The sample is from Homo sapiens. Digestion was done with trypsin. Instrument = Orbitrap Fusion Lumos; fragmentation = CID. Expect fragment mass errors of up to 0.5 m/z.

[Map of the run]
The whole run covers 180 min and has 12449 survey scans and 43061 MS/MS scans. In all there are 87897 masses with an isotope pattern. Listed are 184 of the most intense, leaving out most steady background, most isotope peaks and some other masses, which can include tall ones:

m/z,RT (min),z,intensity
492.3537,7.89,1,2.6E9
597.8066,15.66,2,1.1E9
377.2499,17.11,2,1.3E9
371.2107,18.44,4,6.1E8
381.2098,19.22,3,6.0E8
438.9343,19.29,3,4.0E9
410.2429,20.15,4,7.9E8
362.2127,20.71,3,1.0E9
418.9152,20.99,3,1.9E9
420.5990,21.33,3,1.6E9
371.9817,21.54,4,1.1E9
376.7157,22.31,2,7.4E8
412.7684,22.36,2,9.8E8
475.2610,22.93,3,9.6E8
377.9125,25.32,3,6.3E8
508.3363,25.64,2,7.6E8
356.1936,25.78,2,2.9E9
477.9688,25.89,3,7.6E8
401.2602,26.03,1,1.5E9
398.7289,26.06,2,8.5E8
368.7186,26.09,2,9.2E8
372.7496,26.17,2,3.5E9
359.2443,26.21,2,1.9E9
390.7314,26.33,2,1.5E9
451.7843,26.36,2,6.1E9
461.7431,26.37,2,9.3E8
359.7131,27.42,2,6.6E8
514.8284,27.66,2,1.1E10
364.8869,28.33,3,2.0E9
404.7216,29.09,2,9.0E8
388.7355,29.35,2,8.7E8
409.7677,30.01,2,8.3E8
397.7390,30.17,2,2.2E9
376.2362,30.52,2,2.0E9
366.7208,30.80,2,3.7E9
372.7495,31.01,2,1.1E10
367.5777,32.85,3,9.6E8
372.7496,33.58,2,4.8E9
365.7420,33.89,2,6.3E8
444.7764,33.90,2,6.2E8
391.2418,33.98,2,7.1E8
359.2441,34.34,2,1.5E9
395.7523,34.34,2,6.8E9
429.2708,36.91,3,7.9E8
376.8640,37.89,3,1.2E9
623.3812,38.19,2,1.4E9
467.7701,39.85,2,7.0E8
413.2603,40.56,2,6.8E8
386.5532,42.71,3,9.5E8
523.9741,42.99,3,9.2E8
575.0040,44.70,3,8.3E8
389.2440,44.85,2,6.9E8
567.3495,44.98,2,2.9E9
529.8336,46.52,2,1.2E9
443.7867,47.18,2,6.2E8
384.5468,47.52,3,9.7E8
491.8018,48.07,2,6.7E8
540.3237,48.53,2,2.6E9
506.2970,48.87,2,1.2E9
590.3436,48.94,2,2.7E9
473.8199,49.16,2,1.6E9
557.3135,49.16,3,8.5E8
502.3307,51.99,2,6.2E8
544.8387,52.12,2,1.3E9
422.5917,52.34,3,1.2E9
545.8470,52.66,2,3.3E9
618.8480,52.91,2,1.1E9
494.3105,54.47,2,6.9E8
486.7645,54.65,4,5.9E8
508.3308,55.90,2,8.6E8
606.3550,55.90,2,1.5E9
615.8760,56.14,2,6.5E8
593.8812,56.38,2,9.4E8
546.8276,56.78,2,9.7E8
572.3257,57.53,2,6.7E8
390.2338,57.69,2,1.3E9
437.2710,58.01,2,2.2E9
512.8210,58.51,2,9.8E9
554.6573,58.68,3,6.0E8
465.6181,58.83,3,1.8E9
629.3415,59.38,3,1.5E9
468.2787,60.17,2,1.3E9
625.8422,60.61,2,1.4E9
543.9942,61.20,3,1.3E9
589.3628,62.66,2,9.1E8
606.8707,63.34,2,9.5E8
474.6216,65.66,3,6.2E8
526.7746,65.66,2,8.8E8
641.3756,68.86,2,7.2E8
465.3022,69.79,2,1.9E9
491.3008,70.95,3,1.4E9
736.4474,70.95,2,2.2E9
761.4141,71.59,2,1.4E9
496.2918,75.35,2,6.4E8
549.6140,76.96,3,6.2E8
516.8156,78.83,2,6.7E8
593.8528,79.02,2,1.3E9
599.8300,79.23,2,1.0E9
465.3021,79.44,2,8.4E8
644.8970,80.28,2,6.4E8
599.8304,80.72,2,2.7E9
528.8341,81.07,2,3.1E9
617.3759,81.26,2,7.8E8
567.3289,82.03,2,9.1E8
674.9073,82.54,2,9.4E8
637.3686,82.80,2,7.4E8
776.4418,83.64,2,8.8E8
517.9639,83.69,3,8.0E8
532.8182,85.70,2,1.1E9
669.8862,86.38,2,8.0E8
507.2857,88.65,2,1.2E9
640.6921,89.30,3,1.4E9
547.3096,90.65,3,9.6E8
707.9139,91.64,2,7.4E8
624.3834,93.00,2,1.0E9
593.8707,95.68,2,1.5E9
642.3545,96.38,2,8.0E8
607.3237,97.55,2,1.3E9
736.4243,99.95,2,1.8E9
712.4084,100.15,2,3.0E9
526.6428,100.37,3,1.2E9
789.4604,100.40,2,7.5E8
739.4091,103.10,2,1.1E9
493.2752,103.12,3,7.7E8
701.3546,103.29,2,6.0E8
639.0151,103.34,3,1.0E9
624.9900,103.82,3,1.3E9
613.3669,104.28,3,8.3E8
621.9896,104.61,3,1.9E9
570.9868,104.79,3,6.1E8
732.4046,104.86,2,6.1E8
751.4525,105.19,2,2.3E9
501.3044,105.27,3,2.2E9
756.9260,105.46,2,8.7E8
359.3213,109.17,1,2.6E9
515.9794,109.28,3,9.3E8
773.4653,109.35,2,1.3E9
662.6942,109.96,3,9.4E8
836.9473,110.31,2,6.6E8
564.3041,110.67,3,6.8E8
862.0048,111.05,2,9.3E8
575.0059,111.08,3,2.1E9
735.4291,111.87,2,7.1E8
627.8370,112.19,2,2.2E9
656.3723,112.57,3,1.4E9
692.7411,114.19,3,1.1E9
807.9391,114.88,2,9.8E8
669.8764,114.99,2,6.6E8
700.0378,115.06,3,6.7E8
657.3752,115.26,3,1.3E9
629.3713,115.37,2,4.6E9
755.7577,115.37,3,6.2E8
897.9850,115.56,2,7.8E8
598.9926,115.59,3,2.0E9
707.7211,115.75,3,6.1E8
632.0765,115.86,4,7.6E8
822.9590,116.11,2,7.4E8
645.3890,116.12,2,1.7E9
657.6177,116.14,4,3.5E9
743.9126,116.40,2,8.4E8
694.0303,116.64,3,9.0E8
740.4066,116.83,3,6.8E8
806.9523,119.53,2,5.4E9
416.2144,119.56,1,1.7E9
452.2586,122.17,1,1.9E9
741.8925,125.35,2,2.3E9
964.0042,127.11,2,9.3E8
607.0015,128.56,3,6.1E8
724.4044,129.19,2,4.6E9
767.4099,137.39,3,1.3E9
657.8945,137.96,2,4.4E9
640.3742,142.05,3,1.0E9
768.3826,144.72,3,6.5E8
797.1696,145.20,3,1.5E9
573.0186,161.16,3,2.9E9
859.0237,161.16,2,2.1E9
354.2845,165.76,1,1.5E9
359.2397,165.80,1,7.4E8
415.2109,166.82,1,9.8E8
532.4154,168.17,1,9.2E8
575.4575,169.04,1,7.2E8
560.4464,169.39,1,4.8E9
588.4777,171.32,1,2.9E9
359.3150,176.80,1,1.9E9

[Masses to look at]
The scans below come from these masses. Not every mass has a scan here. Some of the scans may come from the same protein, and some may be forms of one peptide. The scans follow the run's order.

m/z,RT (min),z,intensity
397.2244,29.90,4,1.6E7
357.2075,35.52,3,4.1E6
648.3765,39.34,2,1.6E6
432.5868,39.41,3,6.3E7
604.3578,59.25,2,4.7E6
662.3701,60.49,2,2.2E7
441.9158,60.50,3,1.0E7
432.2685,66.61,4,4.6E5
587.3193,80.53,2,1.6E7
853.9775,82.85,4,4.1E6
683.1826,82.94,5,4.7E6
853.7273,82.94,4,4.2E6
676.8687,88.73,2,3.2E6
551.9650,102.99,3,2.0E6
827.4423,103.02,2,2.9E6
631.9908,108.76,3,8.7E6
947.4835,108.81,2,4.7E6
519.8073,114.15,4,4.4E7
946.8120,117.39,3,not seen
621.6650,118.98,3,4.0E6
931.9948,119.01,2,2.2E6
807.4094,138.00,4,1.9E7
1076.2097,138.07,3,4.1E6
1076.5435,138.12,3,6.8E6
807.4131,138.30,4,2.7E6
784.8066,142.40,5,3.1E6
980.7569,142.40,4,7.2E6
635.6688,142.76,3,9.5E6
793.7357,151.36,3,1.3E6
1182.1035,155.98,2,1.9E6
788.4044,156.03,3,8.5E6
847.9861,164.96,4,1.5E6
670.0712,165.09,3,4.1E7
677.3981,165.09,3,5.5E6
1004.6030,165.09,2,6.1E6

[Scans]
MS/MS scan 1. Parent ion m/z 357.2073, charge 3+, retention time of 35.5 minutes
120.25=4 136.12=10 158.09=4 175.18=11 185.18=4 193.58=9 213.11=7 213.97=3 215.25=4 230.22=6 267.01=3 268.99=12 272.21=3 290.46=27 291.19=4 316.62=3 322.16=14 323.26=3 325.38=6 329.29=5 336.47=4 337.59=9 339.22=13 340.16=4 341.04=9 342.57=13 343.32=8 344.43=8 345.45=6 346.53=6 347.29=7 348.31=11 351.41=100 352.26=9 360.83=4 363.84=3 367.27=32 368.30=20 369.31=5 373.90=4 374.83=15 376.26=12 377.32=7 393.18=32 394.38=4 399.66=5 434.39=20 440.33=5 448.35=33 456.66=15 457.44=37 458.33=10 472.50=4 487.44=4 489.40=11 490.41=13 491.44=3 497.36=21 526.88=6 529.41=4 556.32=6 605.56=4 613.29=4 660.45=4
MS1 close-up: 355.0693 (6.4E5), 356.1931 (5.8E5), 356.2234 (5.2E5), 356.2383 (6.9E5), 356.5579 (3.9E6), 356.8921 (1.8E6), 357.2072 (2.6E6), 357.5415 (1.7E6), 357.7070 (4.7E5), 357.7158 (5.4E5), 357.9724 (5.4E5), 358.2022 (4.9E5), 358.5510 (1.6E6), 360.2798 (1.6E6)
Possible sequences:
1) [+229.1629]-RAGYAFR [99%]
From: Unconventional myosin-Ib (MYO1B, O43795)
Labelled peaks: 351.41 is precursor-H2O 3+, 457.44 is b2, 448.35 is b6 2+, 393.18 is y3, 497.36 is b3-NH3, 374.83 is b5 2+, 322.16 is y2, 339.22 is b4 2+, 342.57 is y6 2+, 376.26 is y3-NH3, 175.18 is y1, 136.12 is imm Y, 458.33 is b2 M+1, 193.58 is b1 2+, 556.32 is y4, 613.29 is y5, 394.38 is y3 M+1

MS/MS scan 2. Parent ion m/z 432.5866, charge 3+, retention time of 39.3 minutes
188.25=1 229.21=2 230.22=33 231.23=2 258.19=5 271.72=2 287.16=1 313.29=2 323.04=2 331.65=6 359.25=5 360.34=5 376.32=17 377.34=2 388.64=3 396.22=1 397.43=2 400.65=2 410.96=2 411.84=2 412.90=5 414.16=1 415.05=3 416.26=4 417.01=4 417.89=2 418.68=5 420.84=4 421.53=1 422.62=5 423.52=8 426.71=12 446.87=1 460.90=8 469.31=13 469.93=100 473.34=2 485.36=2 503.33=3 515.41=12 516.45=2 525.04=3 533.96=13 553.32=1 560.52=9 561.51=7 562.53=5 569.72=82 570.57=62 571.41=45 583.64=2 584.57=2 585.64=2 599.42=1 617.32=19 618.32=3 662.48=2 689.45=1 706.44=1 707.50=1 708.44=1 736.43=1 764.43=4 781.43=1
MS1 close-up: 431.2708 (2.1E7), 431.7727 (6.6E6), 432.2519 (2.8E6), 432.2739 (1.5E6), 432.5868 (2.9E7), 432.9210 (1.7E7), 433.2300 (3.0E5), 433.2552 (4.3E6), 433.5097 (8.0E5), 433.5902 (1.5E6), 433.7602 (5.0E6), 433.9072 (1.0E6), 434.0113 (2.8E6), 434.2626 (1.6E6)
Possible sequences:
1) [+229.1629]-EGSGGFRK[+229.1629] [99%]
From: Translin-associated protein X (TSNAX, Q99598)
Labelled peaks: 617.32 is b5, 376.32 is y1, 469.31 is y7 2+, 426.71 is precursor-H2O 3+, 515.41 is y2-NH3, 560.52 is b4, 416.26 is b2, 764.43 is b6, 503.33 is b3, 618.32 is b5 M+1, 397.43 is y5 2+, 377.34 is y1 M+1, 516.45 is y2-NH3 M+1

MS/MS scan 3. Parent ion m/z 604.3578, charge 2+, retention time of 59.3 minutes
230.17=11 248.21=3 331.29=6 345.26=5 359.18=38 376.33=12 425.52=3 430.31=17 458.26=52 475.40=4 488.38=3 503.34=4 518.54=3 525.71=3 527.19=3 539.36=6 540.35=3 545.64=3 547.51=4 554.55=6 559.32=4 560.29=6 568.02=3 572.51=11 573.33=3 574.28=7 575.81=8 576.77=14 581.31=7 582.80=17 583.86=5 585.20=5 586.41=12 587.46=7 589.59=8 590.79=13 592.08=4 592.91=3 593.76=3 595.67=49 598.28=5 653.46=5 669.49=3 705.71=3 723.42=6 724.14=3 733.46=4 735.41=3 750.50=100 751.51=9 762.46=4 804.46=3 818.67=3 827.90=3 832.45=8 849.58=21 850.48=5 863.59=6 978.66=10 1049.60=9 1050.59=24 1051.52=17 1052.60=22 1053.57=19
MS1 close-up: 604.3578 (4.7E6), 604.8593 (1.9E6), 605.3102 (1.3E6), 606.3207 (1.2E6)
Possible sequences: unassigned

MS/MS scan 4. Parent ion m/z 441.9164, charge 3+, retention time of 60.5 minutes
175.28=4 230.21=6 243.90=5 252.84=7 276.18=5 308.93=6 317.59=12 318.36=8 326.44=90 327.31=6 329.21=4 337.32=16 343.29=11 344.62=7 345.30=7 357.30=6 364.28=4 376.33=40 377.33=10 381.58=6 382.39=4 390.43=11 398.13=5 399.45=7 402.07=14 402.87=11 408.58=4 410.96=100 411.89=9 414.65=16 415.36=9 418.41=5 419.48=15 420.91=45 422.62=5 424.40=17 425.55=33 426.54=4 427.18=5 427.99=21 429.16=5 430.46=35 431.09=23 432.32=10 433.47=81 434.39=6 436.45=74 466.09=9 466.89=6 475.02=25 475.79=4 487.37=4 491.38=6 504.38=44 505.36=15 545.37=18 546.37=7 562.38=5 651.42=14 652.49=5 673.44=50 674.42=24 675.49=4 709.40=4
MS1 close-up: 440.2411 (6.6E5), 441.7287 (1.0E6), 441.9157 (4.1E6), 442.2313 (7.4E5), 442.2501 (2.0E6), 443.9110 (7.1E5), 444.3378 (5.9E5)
Possible sequences:
1) [+229.1629]-SDLQM[+15.9949]QK[+229.1629] [99%]
From: Probable rRNA-processing protein EBP2 (EBNA1BP2, Q99848)
Labelled peaks: 410.96 is b5 2+, 326.44 is y3 2+, 673.44 is b4, 504.38 is y2, 376.33 is y1, 475.02 is b6 2+, 674.42 is b4 M+1, 545.37 is b3, 337.32 is b4 2+, 505.36 is y2 M+1, 651.42 is y3, 390.43 is y4 2+, 377.33 is y1 M+1, 546.37 is b3 M+1, 652.49 is y3 M+1, 487.37 is y2-NH3

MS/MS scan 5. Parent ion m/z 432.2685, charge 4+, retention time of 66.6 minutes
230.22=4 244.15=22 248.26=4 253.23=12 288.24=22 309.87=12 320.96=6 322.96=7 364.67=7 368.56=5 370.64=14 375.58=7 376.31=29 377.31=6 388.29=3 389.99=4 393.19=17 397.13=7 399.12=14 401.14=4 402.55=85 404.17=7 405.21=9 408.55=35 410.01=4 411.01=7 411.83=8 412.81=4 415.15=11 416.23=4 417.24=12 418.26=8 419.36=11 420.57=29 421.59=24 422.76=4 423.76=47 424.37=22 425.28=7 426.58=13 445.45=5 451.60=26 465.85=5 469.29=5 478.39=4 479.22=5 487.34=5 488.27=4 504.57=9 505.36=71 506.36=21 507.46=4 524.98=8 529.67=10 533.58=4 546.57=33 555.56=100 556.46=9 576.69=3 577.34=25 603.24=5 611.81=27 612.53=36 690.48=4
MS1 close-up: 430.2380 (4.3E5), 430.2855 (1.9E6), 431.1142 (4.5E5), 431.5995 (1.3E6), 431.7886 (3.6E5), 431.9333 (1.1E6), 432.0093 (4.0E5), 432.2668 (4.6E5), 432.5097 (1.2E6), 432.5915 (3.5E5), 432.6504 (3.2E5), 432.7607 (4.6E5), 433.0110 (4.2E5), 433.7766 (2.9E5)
Possible sequences: none found

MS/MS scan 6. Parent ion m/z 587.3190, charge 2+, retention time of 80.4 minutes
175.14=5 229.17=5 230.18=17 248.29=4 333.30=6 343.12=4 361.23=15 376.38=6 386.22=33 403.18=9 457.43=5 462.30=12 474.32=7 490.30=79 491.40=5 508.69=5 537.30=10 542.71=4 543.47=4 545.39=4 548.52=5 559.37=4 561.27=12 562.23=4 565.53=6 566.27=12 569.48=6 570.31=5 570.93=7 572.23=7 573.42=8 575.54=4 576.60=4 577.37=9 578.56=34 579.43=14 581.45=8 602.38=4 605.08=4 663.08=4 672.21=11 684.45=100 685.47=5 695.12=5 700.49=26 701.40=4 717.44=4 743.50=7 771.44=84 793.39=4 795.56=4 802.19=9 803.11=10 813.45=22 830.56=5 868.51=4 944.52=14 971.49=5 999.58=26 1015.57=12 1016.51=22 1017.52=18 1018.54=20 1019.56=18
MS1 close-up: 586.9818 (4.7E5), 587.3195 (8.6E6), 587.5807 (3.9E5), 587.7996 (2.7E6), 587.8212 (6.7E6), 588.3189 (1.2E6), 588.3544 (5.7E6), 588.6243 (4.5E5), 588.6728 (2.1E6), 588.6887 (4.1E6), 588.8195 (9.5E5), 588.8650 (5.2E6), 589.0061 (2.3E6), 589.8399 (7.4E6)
Possible sequences:
1) [+229.1629]-MEPLAPMR [99%]
From: Transmembrane protein 181 (TMEM181, Q9P2C4)
Labelled peaks: 684.45 is y6, 771.44 is b5, 490.30 is b2, 578.56 is precursor-H2O 2+, 386.22 is y3-NH3, 999.58 is b7, 700.49 is b4, 813.45 is y7, 361.23 is b1, 462.30 is a2, 403.18 is y3, 474.32 is y4, 743.50 is a5, 333.30 is a1, 491.40 is b2 M+1, 175.14 is y1, 685.47 is y6 M+1, 559.37 is a3, 701.40 is b4 M+1, 868.51 is b6

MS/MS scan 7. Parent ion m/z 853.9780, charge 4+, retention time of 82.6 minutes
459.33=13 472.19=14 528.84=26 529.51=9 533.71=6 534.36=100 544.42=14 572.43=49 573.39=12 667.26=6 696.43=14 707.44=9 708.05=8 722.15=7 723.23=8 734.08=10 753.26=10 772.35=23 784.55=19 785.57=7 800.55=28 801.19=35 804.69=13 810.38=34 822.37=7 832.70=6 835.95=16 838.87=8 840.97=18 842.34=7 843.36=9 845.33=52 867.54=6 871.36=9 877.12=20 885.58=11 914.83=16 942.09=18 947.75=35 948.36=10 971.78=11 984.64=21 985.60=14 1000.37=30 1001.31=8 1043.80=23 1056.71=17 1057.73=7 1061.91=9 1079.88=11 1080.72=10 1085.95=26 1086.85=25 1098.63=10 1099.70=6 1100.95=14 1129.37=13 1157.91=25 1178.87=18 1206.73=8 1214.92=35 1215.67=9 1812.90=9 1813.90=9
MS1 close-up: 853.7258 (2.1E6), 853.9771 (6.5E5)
Possible sequences:
1) [+229.1629]-TQIPDTVNGGNSGNLDGEK[+229.1629]PPEK[+229.1629]K[+229.1629] at M+1 [90%]
From: Ras-related protein Rab-27B (RAB27B, O00194)
Labelled peaks: 572.43 is b3, 947.75 is y21 3+, 1214.92 is y17 2+, 810.38 is y17 3+, 1000.37 is y12 2+ or b18 2+, 800.55 is y8 2+, 528.84 is y5 2+, 1157.91 is y16 2+, 772.35 is y16 3+ or y7 2+, 1043.80 is y13 2+, 984.64 is b7, 877.12 is y19 3+, 784.55 is b5, 1178.87 is b19 2+, 1056.71 is y5, 914.83 is y10 2+, 985.60 is b7 M+1, 544.42 is a3, 696.43 is y13 3+, 1100.95 is y14 2+, 459.33 is b2, 1129.37 is y15 2+, 573.39 is b3 M+1, 971.78 is y11 2+, 885.58 is b6, 753.26 is y15 3+, 1098.63 is b8, 707.44 is b12 2+ or y6 2+, 843.36 is y18 3+, 1812.90 is b16, 1813.90 is b16 M+1, 1057.73 is y5 M+1, 785.57 is b5 M+1, 1099.70 is b8 M+1, 867.54 is b6-H2O, 667.26 is y12 3+

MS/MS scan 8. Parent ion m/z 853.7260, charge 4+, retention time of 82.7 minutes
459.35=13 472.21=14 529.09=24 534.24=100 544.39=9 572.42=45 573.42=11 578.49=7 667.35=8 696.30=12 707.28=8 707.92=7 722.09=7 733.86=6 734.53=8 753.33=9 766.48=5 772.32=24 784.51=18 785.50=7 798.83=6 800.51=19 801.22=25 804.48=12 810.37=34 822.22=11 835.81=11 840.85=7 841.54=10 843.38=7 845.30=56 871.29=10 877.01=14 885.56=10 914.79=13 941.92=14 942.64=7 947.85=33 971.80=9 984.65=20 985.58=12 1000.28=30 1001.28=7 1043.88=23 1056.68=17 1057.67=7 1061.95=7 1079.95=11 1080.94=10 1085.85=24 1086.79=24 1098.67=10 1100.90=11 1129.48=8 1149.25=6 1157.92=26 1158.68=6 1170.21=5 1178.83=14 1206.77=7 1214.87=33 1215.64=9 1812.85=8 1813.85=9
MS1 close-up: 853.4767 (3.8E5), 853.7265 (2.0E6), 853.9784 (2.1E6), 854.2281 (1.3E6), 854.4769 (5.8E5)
Possible sequences:
1) [+229.1629]-TQIPDTVNGGNSGNLDGEK[+229.1629]PPEK[+229.1629]K[+229.1629] [99%]
From: Ras-related protein Rab-27B (RAB27B, O00194)
Labelled peaks: 572.42 is b3, 810.37 is y17 3+, 947.85 is y21 3+, 1214.87 is y17 2+, 1000.28 is y12 2+ or b18 2+, 1157.92 is y16 2+, 529.09 is y5 2+, 772.32 is y16 3+ or y7 2+, 1043.88 is y13 2+, 984.65 is b7, 800.51 is y8 2+, 784.51 is b5, 1056.68 is y5, 1178.83 is b19 2+, 877.01 is y19 3+, 459.35 is b2, 914.79 is y10 2+, 696.30 is y13 3+, 985.58 is b7 M+1, 573.42 is b3 M+1, 1100.90 is y14 2+, 885.56 is b6, 1098.67 is b8, 544.39 is a3, 1813.85 is b16 M+1, 753.33 is y15 3+, 971.80 is y11 2+, 1812.85 is b16, 667.35 is y12 3+, 1129.48 is y15 2+, 843.38 is y18 3+, 578.49 is b9 2+, 785.50 is b5 M+1, 1057.67 is y5 M+1, 942.64 is y4-NH3, 766.48 is b5-H2O

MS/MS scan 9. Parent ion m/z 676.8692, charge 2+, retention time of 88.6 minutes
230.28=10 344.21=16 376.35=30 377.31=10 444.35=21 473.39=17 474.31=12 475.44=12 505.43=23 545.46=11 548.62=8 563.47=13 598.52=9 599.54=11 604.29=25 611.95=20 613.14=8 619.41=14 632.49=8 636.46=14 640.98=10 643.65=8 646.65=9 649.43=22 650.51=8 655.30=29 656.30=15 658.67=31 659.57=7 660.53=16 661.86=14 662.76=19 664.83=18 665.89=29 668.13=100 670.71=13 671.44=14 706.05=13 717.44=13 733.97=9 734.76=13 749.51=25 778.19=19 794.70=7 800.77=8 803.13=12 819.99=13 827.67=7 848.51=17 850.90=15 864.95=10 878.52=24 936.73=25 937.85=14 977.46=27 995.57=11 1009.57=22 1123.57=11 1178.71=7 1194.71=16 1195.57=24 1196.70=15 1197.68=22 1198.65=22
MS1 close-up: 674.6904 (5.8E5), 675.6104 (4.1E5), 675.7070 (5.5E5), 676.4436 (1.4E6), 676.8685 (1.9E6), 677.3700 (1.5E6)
Possible sequences:
1) [+229.1629]-NMELMEK[+229.1629] [98%]
From: ATPase PAAT (PAAT, Q9H8K7)
Labelled peaks: 668.13 is precursor-H2O 2+, 376.35 is y1, 977.46 is b6, 749.51 is y4, 604.29 is b3, 878.52 is y5, 505.43 is y2 or y6 2+, 1009.57 is y6, 848.51 is b5, 344.21 is b1, 636.46 is y3, 619.41 is y3-NH3, 717.44 is b4, 377.31 is y1 M+1

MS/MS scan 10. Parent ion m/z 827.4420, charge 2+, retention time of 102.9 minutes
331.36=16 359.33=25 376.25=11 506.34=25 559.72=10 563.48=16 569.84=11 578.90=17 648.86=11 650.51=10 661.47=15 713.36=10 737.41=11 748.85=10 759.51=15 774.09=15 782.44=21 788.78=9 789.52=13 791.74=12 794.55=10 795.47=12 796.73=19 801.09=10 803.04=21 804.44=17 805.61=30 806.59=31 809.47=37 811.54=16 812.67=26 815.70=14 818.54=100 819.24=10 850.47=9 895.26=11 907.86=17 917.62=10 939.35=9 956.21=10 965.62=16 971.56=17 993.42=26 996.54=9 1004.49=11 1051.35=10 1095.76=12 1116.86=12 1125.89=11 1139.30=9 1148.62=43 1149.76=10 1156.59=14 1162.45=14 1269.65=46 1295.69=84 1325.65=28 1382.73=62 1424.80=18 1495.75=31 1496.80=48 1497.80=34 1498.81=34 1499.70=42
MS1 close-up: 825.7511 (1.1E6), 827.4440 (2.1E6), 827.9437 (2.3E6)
Possible sequences:
1) [+229.1629]-EFGSSQQYLLPR [99%]
From: Protein phosphatase Slingshot homolog 2 (SSH2, Q76I76)
Labelled peaks: 818.54 is precursor-H2O 2+, 1295.69 is y11, 1382.73 is b10, 1269.65 is b9, 1148.62 is y10, 993.42 is b7, 359.33 is b1, 506.34 is b2, 661.47 is y5, 1156.59 is b8, 789.52 is y6, 737.41 is b5, 1004.49 is y8, 917.62 is y7, 1149.76 is y10 M+1

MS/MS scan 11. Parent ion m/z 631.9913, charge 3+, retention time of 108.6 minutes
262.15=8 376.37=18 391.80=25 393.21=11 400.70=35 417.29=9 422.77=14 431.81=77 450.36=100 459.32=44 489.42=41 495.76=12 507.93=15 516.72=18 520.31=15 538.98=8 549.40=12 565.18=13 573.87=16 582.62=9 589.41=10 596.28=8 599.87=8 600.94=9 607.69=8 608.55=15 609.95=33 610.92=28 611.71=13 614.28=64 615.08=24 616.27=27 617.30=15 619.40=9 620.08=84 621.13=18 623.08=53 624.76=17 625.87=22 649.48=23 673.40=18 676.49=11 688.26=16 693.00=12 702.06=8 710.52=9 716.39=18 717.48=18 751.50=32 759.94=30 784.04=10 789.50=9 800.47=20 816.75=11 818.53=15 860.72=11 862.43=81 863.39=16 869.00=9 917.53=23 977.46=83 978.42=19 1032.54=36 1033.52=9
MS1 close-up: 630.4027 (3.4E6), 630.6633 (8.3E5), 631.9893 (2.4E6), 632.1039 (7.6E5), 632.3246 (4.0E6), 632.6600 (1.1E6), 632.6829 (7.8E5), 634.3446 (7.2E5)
Possible sequences:
1) [+229.1629]-C[+57.0215]ILTTVDPDTGVMSR [99%]
From: Mitochondrial amidoxime-reducing component 1 (MTARC1, Q5VT66)
Labelled peaks: 977.46 is y9, 862.43 is y8, 431.81 is y8 2+, 623.08 is b9 2+, 459.32 is b6 2+, 489.42 is y9 2+, 1032.54 is b7, 751.50 is b12 2+, 616.27 is b3, 917.53 is b6, 800.47 is b5-H2O, 978.42 is y9 M+1, 516.72 is b7 2+, 673.40 is b10 2+, 863.39 is y8 M+1, 507.93 is b7-H2O 2+, 818.53 is b5, 617.30 is b3 M+1, 693.00 is b11-H2O 2+, 549.40 is y5, 860.72 is b14 2+, 393.21 is y3, 589.41 is y11 2+, 1033.52 is b7 M+1, 538.98 is y10 2+, 262.15 is y2, 702.06 is b11 2+

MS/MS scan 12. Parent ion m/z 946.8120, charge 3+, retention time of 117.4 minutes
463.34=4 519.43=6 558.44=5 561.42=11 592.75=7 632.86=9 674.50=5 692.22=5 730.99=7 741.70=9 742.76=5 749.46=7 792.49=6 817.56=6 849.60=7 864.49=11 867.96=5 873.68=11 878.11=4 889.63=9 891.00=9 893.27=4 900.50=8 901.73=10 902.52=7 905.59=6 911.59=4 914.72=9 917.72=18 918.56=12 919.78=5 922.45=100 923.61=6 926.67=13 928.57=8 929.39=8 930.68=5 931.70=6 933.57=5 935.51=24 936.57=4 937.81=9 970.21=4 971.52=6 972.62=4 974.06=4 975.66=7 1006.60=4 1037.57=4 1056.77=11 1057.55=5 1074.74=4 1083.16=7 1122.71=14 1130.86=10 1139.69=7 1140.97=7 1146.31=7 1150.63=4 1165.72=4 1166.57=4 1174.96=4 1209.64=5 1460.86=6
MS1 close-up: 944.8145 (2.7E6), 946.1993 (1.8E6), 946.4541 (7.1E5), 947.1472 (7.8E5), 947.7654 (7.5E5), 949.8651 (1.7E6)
Possible sequences:
1) [+229.1629]-NVN[+0.9840]NEVHFFENNNFNTIANK[+229.1629] [50%]
2) [+229.1629]-N[+0.9840]VNNEVHFFENNNFNTIANK[+229.1629] [40%]
3) [+229.1629]-NVNN[+0.9840]EVHFFENNNFNTIANK[+229.1629] [5%]
Positional isomers that this scan does not fully resolve.
From: Eukaryotic translation initiation factor 2A (EIF2A, Q9BY44)
Labelled peaks (best match): 561.42 is y3, 901.73 is y13 2+, 1130.86 is b17-H2O 2+, 632.86 is y9 2+, 889.63 is y6, 900.50 is b6, 730.99 is b10 2+, 1139.69 is b17 2+, 1083.16 is b16 2+, 975.66 is b14 2+, 1460.86 is b10, 674.50 is y4, 558.44 is b3, 1150.63 is y8, 970.21 is y14 2+, 1037.57 is b7

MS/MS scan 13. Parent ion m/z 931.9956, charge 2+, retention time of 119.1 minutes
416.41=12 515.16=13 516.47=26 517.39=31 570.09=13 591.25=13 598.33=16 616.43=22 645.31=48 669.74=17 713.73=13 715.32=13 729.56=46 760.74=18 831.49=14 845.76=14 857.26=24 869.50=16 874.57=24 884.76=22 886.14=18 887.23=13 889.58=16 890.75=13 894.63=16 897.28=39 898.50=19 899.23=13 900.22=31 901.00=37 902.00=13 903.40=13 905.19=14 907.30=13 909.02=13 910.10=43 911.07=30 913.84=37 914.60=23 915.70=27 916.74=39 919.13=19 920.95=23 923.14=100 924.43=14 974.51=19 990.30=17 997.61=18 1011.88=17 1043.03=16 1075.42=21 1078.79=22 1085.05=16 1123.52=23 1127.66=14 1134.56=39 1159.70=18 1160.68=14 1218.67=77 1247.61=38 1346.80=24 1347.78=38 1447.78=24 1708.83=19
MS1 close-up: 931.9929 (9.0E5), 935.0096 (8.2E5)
Possible sequences:
1) [+229.1629]-SVTVLC[+57.0215]TLDENLNR [99%]
From: Protein phosphatase Slingshot homolog 2 (SSH2, Q76I76)
Labelled peaks: 923.14 is precursor-H2O 2+, 1218.67 is b9, 645.31 is y5, 729.56 is b5, 1134.56 is y9, 1247.61 is y10, 1347.78 is b10, 517.39 is b3, 516.47 is y4, 1346.80 is y11, 1447.78 is y12, 616.43 is b4, 974.51 is y8, 889.58 is b6, 416.41 is b2

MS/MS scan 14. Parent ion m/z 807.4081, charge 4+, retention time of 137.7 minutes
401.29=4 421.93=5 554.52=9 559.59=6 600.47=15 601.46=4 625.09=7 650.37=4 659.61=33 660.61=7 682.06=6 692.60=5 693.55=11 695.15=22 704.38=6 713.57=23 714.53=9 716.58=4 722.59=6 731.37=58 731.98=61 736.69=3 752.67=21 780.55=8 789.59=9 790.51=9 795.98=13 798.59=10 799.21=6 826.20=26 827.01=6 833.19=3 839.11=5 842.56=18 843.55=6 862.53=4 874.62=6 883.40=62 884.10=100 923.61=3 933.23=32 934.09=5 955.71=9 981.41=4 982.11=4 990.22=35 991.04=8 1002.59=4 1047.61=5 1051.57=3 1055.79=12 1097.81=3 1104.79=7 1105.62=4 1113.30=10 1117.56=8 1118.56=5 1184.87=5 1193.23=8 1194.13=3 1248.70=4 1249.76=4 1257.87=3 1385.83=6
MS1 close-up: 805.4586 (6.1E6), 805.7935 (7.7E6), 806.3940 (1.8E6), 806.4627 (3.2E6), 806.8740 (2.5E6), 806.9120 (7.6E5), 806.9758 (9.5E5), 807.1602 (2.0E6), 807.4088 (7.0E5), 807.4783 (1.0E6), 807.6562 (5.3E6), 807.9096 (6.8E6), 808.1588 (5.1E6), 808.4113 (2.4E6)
Possible sequences:
1) [+229.1629]-AVSIIEC[+57.0215]DMNVDFDAPLGYK[+229.1629]EPER [99%]
From: Ubiquitin recognition factor in ER-associated degradation protein 1 (UFD1, Q92890)
Labelled peaks: 883.40 is y13 2+, 731.37 is b11 2+, 990.22 is y15 2+, 659.61 is y9 2+, 933.23 is y14 2+, 826.20 is y12 2+, 713.57 is b5, 695.15 is y10 2+, 752.67 is y11 2+, 842.56 is b6, 600.47 is b4, 795.98 is y18 3+, 1055.79 is y16 2+, 1113.30 is y17 2+, 554.52 is y7 2+, 714.53 is b5 M+1, 955.71 is b15 2+, 1117.56 is b8, 1193.23 is y18 2+, 843.55 is b6 M+1, 1118.56 is b8 M+1, 1248.70 is b9, 1002.59 is b7, 401.29 is y3, 1249.76 is b9 M+1, 862.53 is b13 2+, 601.46 is b4 M+1, 1257.87 is y19 2+

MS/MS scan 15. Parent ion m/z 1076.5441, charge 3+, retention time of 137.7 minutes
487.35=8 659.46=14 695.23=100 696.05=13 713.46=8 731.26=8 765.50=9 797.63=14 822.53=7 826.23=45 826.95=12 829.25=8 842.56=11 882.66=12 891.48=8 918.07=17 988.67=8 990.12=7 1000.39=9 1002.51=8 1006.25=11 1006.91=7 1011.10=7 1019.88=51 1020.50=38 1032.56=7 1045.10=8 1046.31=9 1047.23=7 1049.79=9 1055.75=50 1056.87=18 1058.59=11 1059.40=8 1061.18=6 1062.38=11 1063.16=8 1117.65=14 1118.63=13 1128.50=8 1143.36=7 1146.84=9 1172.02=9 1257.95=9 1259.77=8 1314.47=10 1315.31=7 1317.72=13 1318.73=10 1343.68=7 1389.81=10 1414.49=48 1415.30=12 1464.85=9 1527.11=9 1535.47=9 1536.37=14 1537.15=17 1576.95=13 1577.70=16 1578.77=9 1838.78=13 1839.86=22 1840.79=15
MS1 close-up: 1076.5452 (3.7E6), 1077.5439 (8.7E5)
Possible sequences:
1) [+229.1629]-AVSIIEC[+57.0215]DMNVDFDAPLGYK[+229.1629]EPER at M+1 [98%]
From: Ubiquitin recognition factor in ER-associated degradation protein 1 (UFD1, Q92890)
Labelled peaks: 695.23 is y10 2+, 1055.75 is y16 2+, 1414.49 is y22 2+, 826.23 is y12 2+, 1117.65 is b8, 659.46 is y9 2+, 1317.72 is y9, 1576.95 is b12, 1838.78 is b14, 842.56 is b6, 1318.73 is y9 M+1, 1314.47 is y20 2+, 1257.95 is y19 2+, 1527.11 is b23 2+, 487.35 is b3, 713.46 is b5, 1002.51 is b7, 990.12 is y15 2+, 1032.56 is y6-H2O

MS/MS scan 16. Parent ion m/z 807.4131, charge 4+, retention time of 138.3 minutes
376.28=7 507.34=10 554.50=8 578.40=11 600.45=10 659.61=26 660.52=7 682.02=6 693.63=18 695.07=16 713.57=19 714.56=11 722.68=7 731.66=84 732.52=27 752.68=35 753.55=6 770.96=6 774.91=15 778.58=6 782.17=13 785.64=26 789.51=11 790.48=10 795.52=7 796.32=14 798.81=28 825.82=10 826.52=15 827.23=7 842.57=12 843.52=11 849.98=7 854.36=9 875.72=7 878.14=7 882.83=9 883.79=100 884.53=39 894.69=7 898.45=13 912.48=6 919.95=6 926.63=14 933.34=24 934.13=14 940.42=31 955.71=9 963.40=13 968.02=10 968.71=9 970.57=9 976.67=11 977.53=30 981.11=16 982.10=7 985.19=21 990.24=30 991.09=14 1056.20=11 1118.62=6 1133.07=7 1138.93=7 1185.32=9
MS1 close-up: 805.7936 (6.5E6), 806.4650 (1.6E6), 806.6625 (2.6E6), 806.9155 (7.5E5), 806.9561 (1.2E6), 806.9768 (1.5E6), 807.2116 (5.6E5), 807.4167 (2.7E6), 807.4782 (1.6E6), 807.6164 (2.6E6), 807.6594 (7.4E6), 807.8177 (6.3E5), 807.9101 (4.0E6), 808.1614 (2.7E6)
Same precursor as scan 14. Shared peaks include that scan's y7 2+, y9 2+, y10 2+, y11 2+, y12 2+, y13 2+, y14 2+ and y15 2+.
Possible sequences:
1) [+229.1629]-AVSIIEC[+57.0215]DMNVDFDAPLGYK[+229.1629]EPER [90%]
From: Ubiquitin recognition factor in ER-associated degradation protein 1 (UFD1, Q92890)
Labelled peaks: 883.79 is y13 2+, 731.66 is b11 2+, 752.68 is y11 2+, 990.24 is y15 2+, 659.61 is y9 2+, 933.34 is y14 2+, 713.57 is b5, 695.07 is y10 2+, 842.57 is b6, 714.56 is b5 M+1, 825.82 is y12 2+, 600.45 is b4, 955.71 is b15 2+, 554.50 is y7 2+, 919.95 is b14 2+

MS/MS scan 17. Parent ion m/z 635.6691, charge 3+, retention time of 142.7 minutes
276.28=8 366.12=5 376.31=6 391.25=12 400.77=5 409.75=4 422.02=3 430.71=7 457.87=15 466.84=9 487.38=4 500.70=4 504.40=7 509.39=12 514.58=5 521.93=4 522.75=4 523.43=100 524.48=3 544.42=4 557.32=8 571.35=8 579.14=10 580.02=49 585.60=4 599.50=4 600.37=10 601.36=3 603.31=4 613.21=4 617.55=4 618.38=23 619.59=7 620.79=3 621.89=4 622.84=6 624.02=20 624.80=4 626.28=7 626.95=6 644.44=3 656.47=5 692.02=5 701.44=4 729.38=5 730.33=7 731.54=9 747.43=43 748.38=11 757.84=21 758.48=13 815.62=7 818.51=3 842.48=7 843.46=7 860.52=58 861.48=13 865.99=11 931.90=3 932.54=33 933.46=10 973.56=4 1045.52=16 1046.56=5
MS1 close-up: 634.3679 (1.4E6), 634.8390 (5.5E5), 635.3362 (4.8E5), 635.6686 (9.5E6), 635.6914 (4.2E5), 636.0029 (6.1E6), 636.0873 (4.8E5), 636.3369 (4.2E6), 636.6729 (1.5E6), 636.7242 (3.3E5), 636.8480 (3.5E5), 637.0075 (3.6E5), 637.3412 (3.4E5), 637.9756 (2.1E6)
Possible sequences:
1) [+229.1629]-IAADMSNIIENLDTR [99%]
From: Phospholipase D1 (PLD1, Q13393)
Labelled peaks: 523.43 is b8 2+, 860.52 is y7, 580.02 is b9 2+, 747.43 is y6, 932.54 is b7, 618.38 is y5, 757.84 is b12 2+, 1045.52 is b8, 457.87 is b7-H2O 2+, 861.48 is y7 M+1, 391.25 is y3, 865.99 is b14 2+, 748.38 is y6 M+1, 600.37 is b4, 933.46 is b7 M+1, 731.54 is b5, 466.84 is b7 2+, 276.28 is y2, 815.62 is b13 2+, 842.48 is y7-H2O, 504.40 is y4, 729.38 is y6-H2O, 1046.56 is b8 M+1, 701.44 is b11 2+, 973.56 is y8, 544.42 is y9 2+, 818.51 is b6

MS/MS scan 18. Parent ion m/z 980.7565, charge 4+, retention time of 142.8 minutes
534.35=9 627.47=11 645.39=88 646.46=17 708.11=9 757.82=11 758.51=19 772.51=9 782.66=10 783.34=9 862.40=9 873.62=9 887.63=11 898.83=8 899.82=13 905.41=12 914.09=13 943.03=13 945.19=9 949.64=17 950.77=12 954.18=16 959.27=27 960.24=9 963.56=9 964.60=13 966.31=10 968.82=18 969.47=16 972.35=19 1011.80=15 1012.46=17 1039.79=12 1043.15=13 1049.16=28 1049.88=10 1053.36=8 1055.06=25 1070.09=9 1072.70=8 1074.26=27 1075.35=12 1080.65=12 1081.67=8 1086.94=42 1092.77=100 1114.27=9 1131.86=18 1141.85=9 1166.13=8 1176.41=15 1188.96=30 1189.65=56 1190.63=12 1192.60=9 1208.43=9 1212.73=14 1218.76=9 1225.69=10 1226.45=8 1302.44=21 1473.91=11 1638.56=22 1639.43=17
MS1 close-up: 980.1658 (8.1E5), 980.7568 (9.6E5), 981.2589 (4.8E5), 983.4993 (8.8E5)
Possible sequences:
1) [+229.1629]-ALDELMDGDIIVFQK[+229.1629]DDPENDNSELPTAK[+229.1629] [90%]
From: Ubiquitin carboxyl-terminal hydrolase 7 (USP7, Q93009)
Labelled peaks: 645.39 is y4, 1188.96 is b17 2+, 1074.26 is b15 2+, 1638.56 is b25 2+, 1302.44 is b19 2+ or b10, 758.51 is y5, 968.82 is y22 3+, 1131.86 is b16 2+, 646.46 is y4 M+1, 949.64 is y21 3+, 627.47 is y4-H2O, 887.63 is y6 or y14 2+, 1473.91 is b22 2+, 772.51 is y12 2+, 873.62 is y19 3+

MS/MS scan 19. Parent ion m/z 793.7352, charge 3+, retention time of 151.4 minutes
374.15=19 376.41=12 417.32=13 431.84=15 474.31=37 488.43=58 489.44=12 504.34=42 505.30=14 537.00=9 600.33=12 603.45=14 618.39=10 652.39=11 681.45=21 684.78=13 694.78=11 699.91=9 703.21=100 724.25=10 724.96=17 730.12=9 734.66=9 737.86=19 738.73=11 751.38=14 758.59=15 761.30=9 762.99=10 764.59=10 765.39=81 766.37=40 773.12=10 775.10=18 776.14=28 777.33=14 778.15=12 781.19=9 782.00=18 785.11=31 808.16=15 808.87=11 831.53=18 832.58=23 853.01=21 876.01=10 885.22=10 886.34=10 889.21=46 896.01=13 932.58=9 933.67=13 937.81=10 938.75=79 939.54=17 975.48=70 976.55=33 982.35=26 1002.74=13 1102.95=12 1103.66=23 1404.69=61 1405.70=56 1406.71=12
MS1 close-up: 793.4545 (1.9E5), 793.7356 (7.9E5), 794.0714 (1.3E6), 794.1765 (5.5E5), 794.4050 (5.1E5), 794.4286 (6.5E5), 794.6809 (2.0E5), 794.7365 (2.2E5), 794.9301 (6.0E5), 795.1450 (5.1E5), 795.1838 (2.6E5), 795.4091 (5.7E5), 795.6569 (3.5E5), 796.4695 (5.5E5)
Possible sequences:
1) [+229.1629]-DDASM[+15.9949]PLPFDLTDIVSELR [90%]
From: Alpha-ketoglutarate-dependent dioxygenase FTO (FTO, Q9C0B1)
Labelled peaks: 703.21 is y12 2+, 765.39 is b5, 938.75 is b15 2+, 975.48 is b7, 1404.69 is y12, 488.43 is b7 2+, 1405.70 is y12 M+1, 889.21 is b14 2+, 504.34 is y4, 766.37 is b5 M+1, 976.55 is b7 M+1, 982.35 is b16 2+, 832.58 is b13 2+, 831.53 is y7, 775.10 is b12 2+, 808.16 is y14 2+, 505.30 is y4 M+1, 603.45 is y5, 417.32 is y3, 600.33 is b4-H2O, 618.39 is b4, 932.58 is y8

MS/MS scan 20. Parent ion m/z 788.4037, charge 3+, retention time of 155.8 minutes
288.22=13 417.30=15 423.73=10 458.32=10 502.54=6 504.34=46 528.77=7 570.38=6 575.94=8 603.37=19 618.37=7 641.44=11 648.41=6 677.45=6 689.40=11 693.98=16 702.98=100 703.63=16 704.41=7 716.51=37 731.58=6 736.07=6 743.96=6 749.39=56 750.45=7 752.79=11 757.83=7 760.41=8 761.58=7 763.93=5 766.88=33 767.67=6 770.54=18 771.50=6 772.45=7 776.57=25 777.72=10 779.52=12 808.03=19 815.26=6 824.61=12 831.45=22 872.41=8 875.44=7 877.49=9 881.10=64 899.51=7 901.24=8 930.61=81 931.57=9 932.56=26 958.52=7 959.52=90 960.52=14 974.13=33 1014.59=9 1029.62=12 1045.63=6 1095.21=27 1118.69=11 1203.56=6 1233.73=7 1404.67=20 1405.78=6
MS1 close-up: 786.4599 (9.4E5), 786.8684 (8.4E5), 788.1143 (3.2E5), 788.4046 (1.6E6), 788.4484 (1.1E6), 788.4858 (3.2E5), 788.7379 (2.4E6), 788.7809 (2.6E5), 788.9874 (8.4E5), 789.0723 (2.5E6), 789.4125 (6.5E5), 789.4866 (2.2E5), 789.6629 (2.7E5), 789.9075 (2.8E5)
Relative to scan 19, the neutral mass is about 15.99 Da lighter. Shared peaks include scan 19's y3, y4, y5, y7, y8, y12, y12 2+ and y14 2+. Shifted by that mass, divided by the ion's charge: that scan's b5 to 749.39, b7 to 959.52, b12 2+ to 766.88, b13 2+ to 824.61, b14 2+ to 881.10.
Possible sequences:
1) [+229.1629]-DDASMPLPFDLTDIVSELR [99%]
From: Alpha-ketoglutarate-dependent dioxygenase FTO (FTO, Q9C0B1)
Labelled peaks: 702.98 is y12 2+, 959.52 is b7, 930.61 is b15 2+, 881.10 is b14 2+, 749.39 is b5, 504.34 is y4, 716.51 is y6, 974.13 is b16 2+, 766.88 is b12 2+, 1095.21 is b18 2+, 932.56 is y8, 831.45 is y7, 1404.67 is y12, 808.03 is y14 2+, 603.37 is y5, 693.98 is y12-H2O 2+, 417.30 is y3, 960.52 is b7 M+1, 288.22 is y2, 1029.62 is b17-H2O 2+, 824.61 is b13 2+, 423.73 is b6 2+, 528.77 is b8 2+, 757.83 is b12-H2O 2+, 618.37 is b4, 1405.78 is y12 M+1, 1045.63 is y9, 1203.56 is b9

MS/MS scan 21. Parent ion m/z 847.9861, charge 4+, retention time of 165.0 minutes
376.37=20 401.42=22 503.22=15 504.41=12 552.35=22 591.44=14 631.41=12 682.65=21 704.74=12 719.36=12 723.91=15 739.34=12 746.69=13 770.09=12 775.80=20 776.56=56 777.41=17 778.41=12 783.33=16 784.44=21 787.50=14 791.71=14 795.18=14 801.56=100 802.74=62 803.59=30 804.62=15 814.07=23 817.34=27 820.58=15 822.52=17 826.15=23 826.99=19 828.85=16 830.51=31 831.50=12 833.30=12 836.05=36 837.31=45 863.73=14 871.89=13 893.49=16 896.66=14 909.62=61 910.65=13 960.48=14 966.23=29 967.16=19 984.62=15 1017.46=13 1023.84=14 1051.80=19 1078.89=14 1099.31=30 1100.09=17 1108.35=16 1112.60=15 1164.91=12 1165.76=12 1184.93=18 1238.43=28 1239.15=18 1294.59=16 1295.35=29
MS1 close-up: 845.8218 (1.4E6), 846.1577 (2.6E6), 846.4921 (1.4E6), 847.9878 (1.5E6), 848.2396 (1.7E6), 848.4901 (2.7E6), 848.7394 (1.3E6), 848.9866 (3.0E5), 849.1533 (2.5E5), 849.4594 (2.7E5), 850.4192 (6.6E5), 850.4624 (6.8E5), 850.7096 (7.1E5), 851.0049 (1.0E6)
Possible sequences:
1) [+229.1629]-FTAPSMASVLEQLNVINGILFIPLSQK[+229.1629] [90%]
From: Clustered mitochondria protein homolog (CLUH, O75153)
Labelled peaks: 801.56 is y5, 802.74 is y5 M+1, 909.62 is b15 2+, 836.05 is y13 2+, 1099.31 is b19-H2O 2+, 966.23 is b16 2+, 1238.43 is b21 2+, 401.42 is y5 2+, 784.44 is y5-NH3, 376.37 is y1, 1051.80 is b18 2+, 1108.35 is b19 2+, 591.44 is y3, 1164.91 is b20 2+

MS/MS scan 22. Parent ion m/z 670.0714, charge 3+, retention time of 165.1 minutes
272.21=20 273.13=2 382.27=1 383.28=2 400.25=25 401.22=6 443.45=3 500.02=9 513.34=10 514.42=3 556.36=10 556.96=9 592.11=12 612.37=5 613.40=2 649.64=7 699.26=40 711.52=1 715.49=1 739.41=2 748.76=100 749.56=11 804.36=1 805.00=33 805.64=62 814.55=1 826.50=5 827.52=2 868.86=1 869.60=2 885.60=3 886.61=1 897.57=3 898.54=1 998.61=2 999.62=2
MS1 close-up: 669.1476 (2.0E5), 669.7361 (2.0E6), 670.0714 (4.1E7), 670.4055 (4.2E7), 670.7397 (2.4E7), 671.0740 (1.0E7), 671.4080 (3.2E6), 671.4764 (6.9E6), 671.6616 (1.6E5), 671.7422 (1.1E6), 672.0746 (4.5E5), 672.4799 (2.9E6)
Possible sequences:
1) [+229.1629]-GLDTVVALLADVVLQPR [99%]
From: Mitochondrial-processing peptidase subunit alpha (PMPCA, Q10713)
Labelled peaks: 748.76 is b13 2+, 699.26 is b12 2+, 805.00 is y15 2+ or b14 2+, 400.25 is y3 or b2, 272.21 is y2, 592.11 is b10 2+, 513.34 is y4, 556.36 is b9 2+, 500.02 is b8 2+, 649.64 is b11 2+, 612.37 is y5, 826.50 is y7, 897.57 is y8, 514.42 is y4 M+1, 443.45 is b7 2+, 885.60 is b7, 613.40 is y5 M+1, 998.61 is b8, 827.52 is y7 M+1, 999.62 is b8 M+1, 711.52 is y6, 898.54 is y8 M+1, 886.61 is b7 M+1, 814.55 is b6

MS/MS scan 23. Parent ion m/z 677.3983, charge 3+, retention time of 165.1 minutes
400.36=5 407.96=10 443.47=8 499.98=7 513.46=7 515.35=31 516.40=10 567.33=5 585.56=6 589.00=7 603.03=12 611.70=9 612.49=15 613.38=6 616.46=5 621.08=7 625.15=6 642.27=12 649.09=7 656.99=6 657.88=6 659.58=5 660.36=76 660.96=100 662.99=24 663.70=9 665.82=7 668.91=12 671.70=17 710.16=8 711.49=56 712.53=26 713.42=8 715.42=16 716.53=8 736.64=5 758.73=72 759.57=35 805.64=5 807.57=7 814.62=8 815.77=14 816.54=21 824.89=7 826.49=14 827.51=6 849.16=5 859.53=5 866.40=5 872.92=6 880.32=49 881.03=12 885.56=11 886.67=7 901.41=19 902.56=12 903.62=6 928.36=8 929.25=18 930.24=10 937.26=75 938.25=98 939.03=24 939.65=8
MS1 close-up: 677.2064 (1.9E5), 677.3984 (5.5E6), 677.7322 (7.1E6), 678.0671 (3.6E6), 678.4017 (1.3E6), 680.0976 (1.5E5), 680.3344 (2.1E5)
Against scan 22, the neutral mass is about 21.98 Da heavier. Shared peaks include that scan's b6, b7, y4, y5 and y6. Shifted by that mass, divided by the ion's charge: scan 22's b11 2+ to 660.36, b12 2+ to 710.16.
Possible sequences:
1) [+229.1629]-GLDTVVALLADVVLQPR plus a sodium ion in place of a proton (+21.982 Da), site not determined [90%]
From: Mitochondrial-processing peptidase subunit alpha (PMPCA, Q10713)
Labelled peaks: 660.36 is b11 2+, 758.73 is y14 2+, 711.49 is y6, 880.32 is b15 2+, 515.35 is b3, 712.53 is y6 M+1, 671.70 is precursor-H2O 3+, 715.42 is b5, 612.49 is y5, 885.56 is b7, 516.40 is b3 M+1, 710.16 is b12 2+, 814.62 is b6, 716.53 is b5 M+1, 886.67 is b7 M+1, 513.46 is y4, 613.38 is y5 M+1, 616.46 is b4

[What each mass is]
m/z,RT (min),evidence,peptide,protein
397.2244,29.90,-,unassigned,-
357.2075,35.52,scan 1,[+229.1629]-RAGYAFR,MYO1B
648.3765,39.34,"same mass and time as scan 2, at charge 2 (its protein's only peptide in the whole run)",[+229.1629]-EGSGGFRK[+229.1629],TSNAX (rests on one peptide)
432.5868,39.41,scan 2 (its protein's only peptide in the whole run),[+229.1629]-EGSGGFRK[+229.1629],TSNAX (rests on one peptide)
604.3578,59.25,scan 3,unassigned,-
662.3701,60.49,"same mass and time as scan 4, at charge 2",[+229.1629]-SDLQM[+15.9949]QK[+229.1629],EBNA1BP2
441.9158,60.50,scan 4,[+229.1629]-SDLQM[+15.9949]QK[+229.1629],EBNA1BP2
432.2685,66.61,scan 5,unassigned,-
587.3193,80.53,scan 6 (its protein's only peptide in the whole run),[+229.1629]-MEPLAPMR,TMEM181 (rests on one peptide)
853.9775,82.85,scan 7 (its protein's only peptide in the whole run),[+229.1629]-TQIPDTVNGGNSGNLDGEK[+229.1629]PPEK[+229.1629]K[+229.1629] at M+1,RAB27B (rests on one peptide)
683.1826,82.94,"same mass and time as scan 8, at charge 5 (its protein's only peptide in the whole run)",[+229.1629]-TQIPDTVNGGNSGNLDGEK[+229.1629]PPEK[+229.1629]K[+229.1629],RAB27B (rests on one peptide)
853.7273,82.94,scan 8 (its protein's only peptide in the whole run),[+229.1629]-TQIPDTVNGGNSGNLDGEK[+229.1629]PPEK[+229.1629]K[+229.1629],RAB27B (rests on one peptide)
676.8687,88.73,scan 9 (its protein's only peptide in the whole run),[+229.1629]-NMELMEK[+229.1629],PAAT (rests on one peptide)
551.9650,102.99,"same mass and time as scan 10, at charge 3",[+229.1629]-EFGSSQQYLLPR,SSH2
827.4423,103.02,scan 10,[+229.1629]-EFGSSQQYLLPR,SSH2
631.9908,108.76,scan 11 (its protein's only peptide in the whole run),[+229.1629]-C[+57.0215]ILTTVDPDTGVMSR,MTARC1 (rests on one peptide)
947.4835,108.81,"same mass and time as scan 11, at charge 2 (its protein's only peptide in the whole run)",[+229.1629]-C[+57.0215]ILTTVDPDTGVMSR,MTARC1 (rests on one peptide)
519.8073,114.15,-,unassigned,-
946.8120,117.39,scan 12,[+229.1629]-NVN[+0.9840]NEVHFFENNNFNTIANK[+229.1629] (site uncertain),EIF2A
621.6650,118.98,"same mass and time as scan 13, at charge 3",[+229.1629]-SVTVLC[+57.0215]TLDENLNR,SSH2
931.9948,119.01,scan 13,[+229.1629]-SVTVLC[+57.0215]TLDENLNR,SSH2
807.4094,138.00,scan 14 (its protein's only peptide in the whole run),[+229.1629]-AVSIIEC[+57.0215]DMNVDFDAPLGYK[+229.1629]EPER,UFD1 (rests on one peptide)
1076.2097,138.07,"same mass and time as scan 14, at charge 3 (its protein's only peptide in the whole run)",[+229.1629]-AVSIIEC[+57.0215]DMNVDFDAPLGYK[+229.1629]EPER,UFD1 (rests on one peptide)
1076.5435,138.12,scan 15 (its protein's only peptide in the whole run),[+229.1629]-AVSIIEC[+57.0215]DMNVDFDAPLGYK[+229.1629]EPER at M+1,UFD1 (rests on one peptide)
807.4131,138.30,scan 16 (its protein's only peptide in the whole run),[+229.1629]-AVSIIEC[+57.0215]DMNVDFDAPLGYK[+229.1629]EPER,UFD1 (rests on one peptide)
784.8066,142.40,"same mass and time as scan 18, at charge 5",[+229.1629]-ALDELMDGDIIVFQK[+229.1629]DDPENDNSELPTAK[+229.1629],USP7
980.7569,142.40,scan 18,[+229.1629]-ALDELMDGDIIVFQK[+229.1629]DDPENDNSELPTAK[+229.1629],USP7
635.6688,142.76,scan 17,[+229.1629]-IAADMSNIIENLDTR,PLD1
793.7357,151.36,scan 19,[+229.1629]-DDASM[+15.9949]PLPFDLTDIVSELR,FTO
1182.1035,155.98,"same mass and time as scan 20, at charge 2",[+229.1629]-DDASMPLPFDLTDIVSELR,FTO
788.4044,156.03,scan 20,[+229.1629]-DDASMPLPFDLTDIVSELR,FTO
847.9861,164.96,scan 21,[+229.1629]-FTAPSMASVLEQLNVINGILFIPLSQK[+229.1629],CLUH
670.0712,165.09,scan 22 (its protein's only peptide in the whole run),[+229.1629]-GLDTVVALLADVVLQPR,PMPCA (rests on one peptide)
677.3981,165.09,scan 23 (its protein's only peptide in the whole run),"[+229.1629]-GLDTVVALLADVVLQPR and a sodium ion in place of a proton (+21.982 Da), position not fixed by the fragments",PMPCA (rests on one peptide)
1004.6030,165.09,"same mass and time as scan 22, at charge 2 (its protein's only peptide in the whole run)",[+229.1629]-GLDTVVALLADVVLQPR,PMPCA (rests on one peptide)

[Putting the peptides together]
- Scans 10 and 13: 2 peptides of Protein phosphatase Slingshot homolog 2 (SSH2, Q76I76). These scans cover residues 1049-1062 and 1349-1360 of its 1423 residues.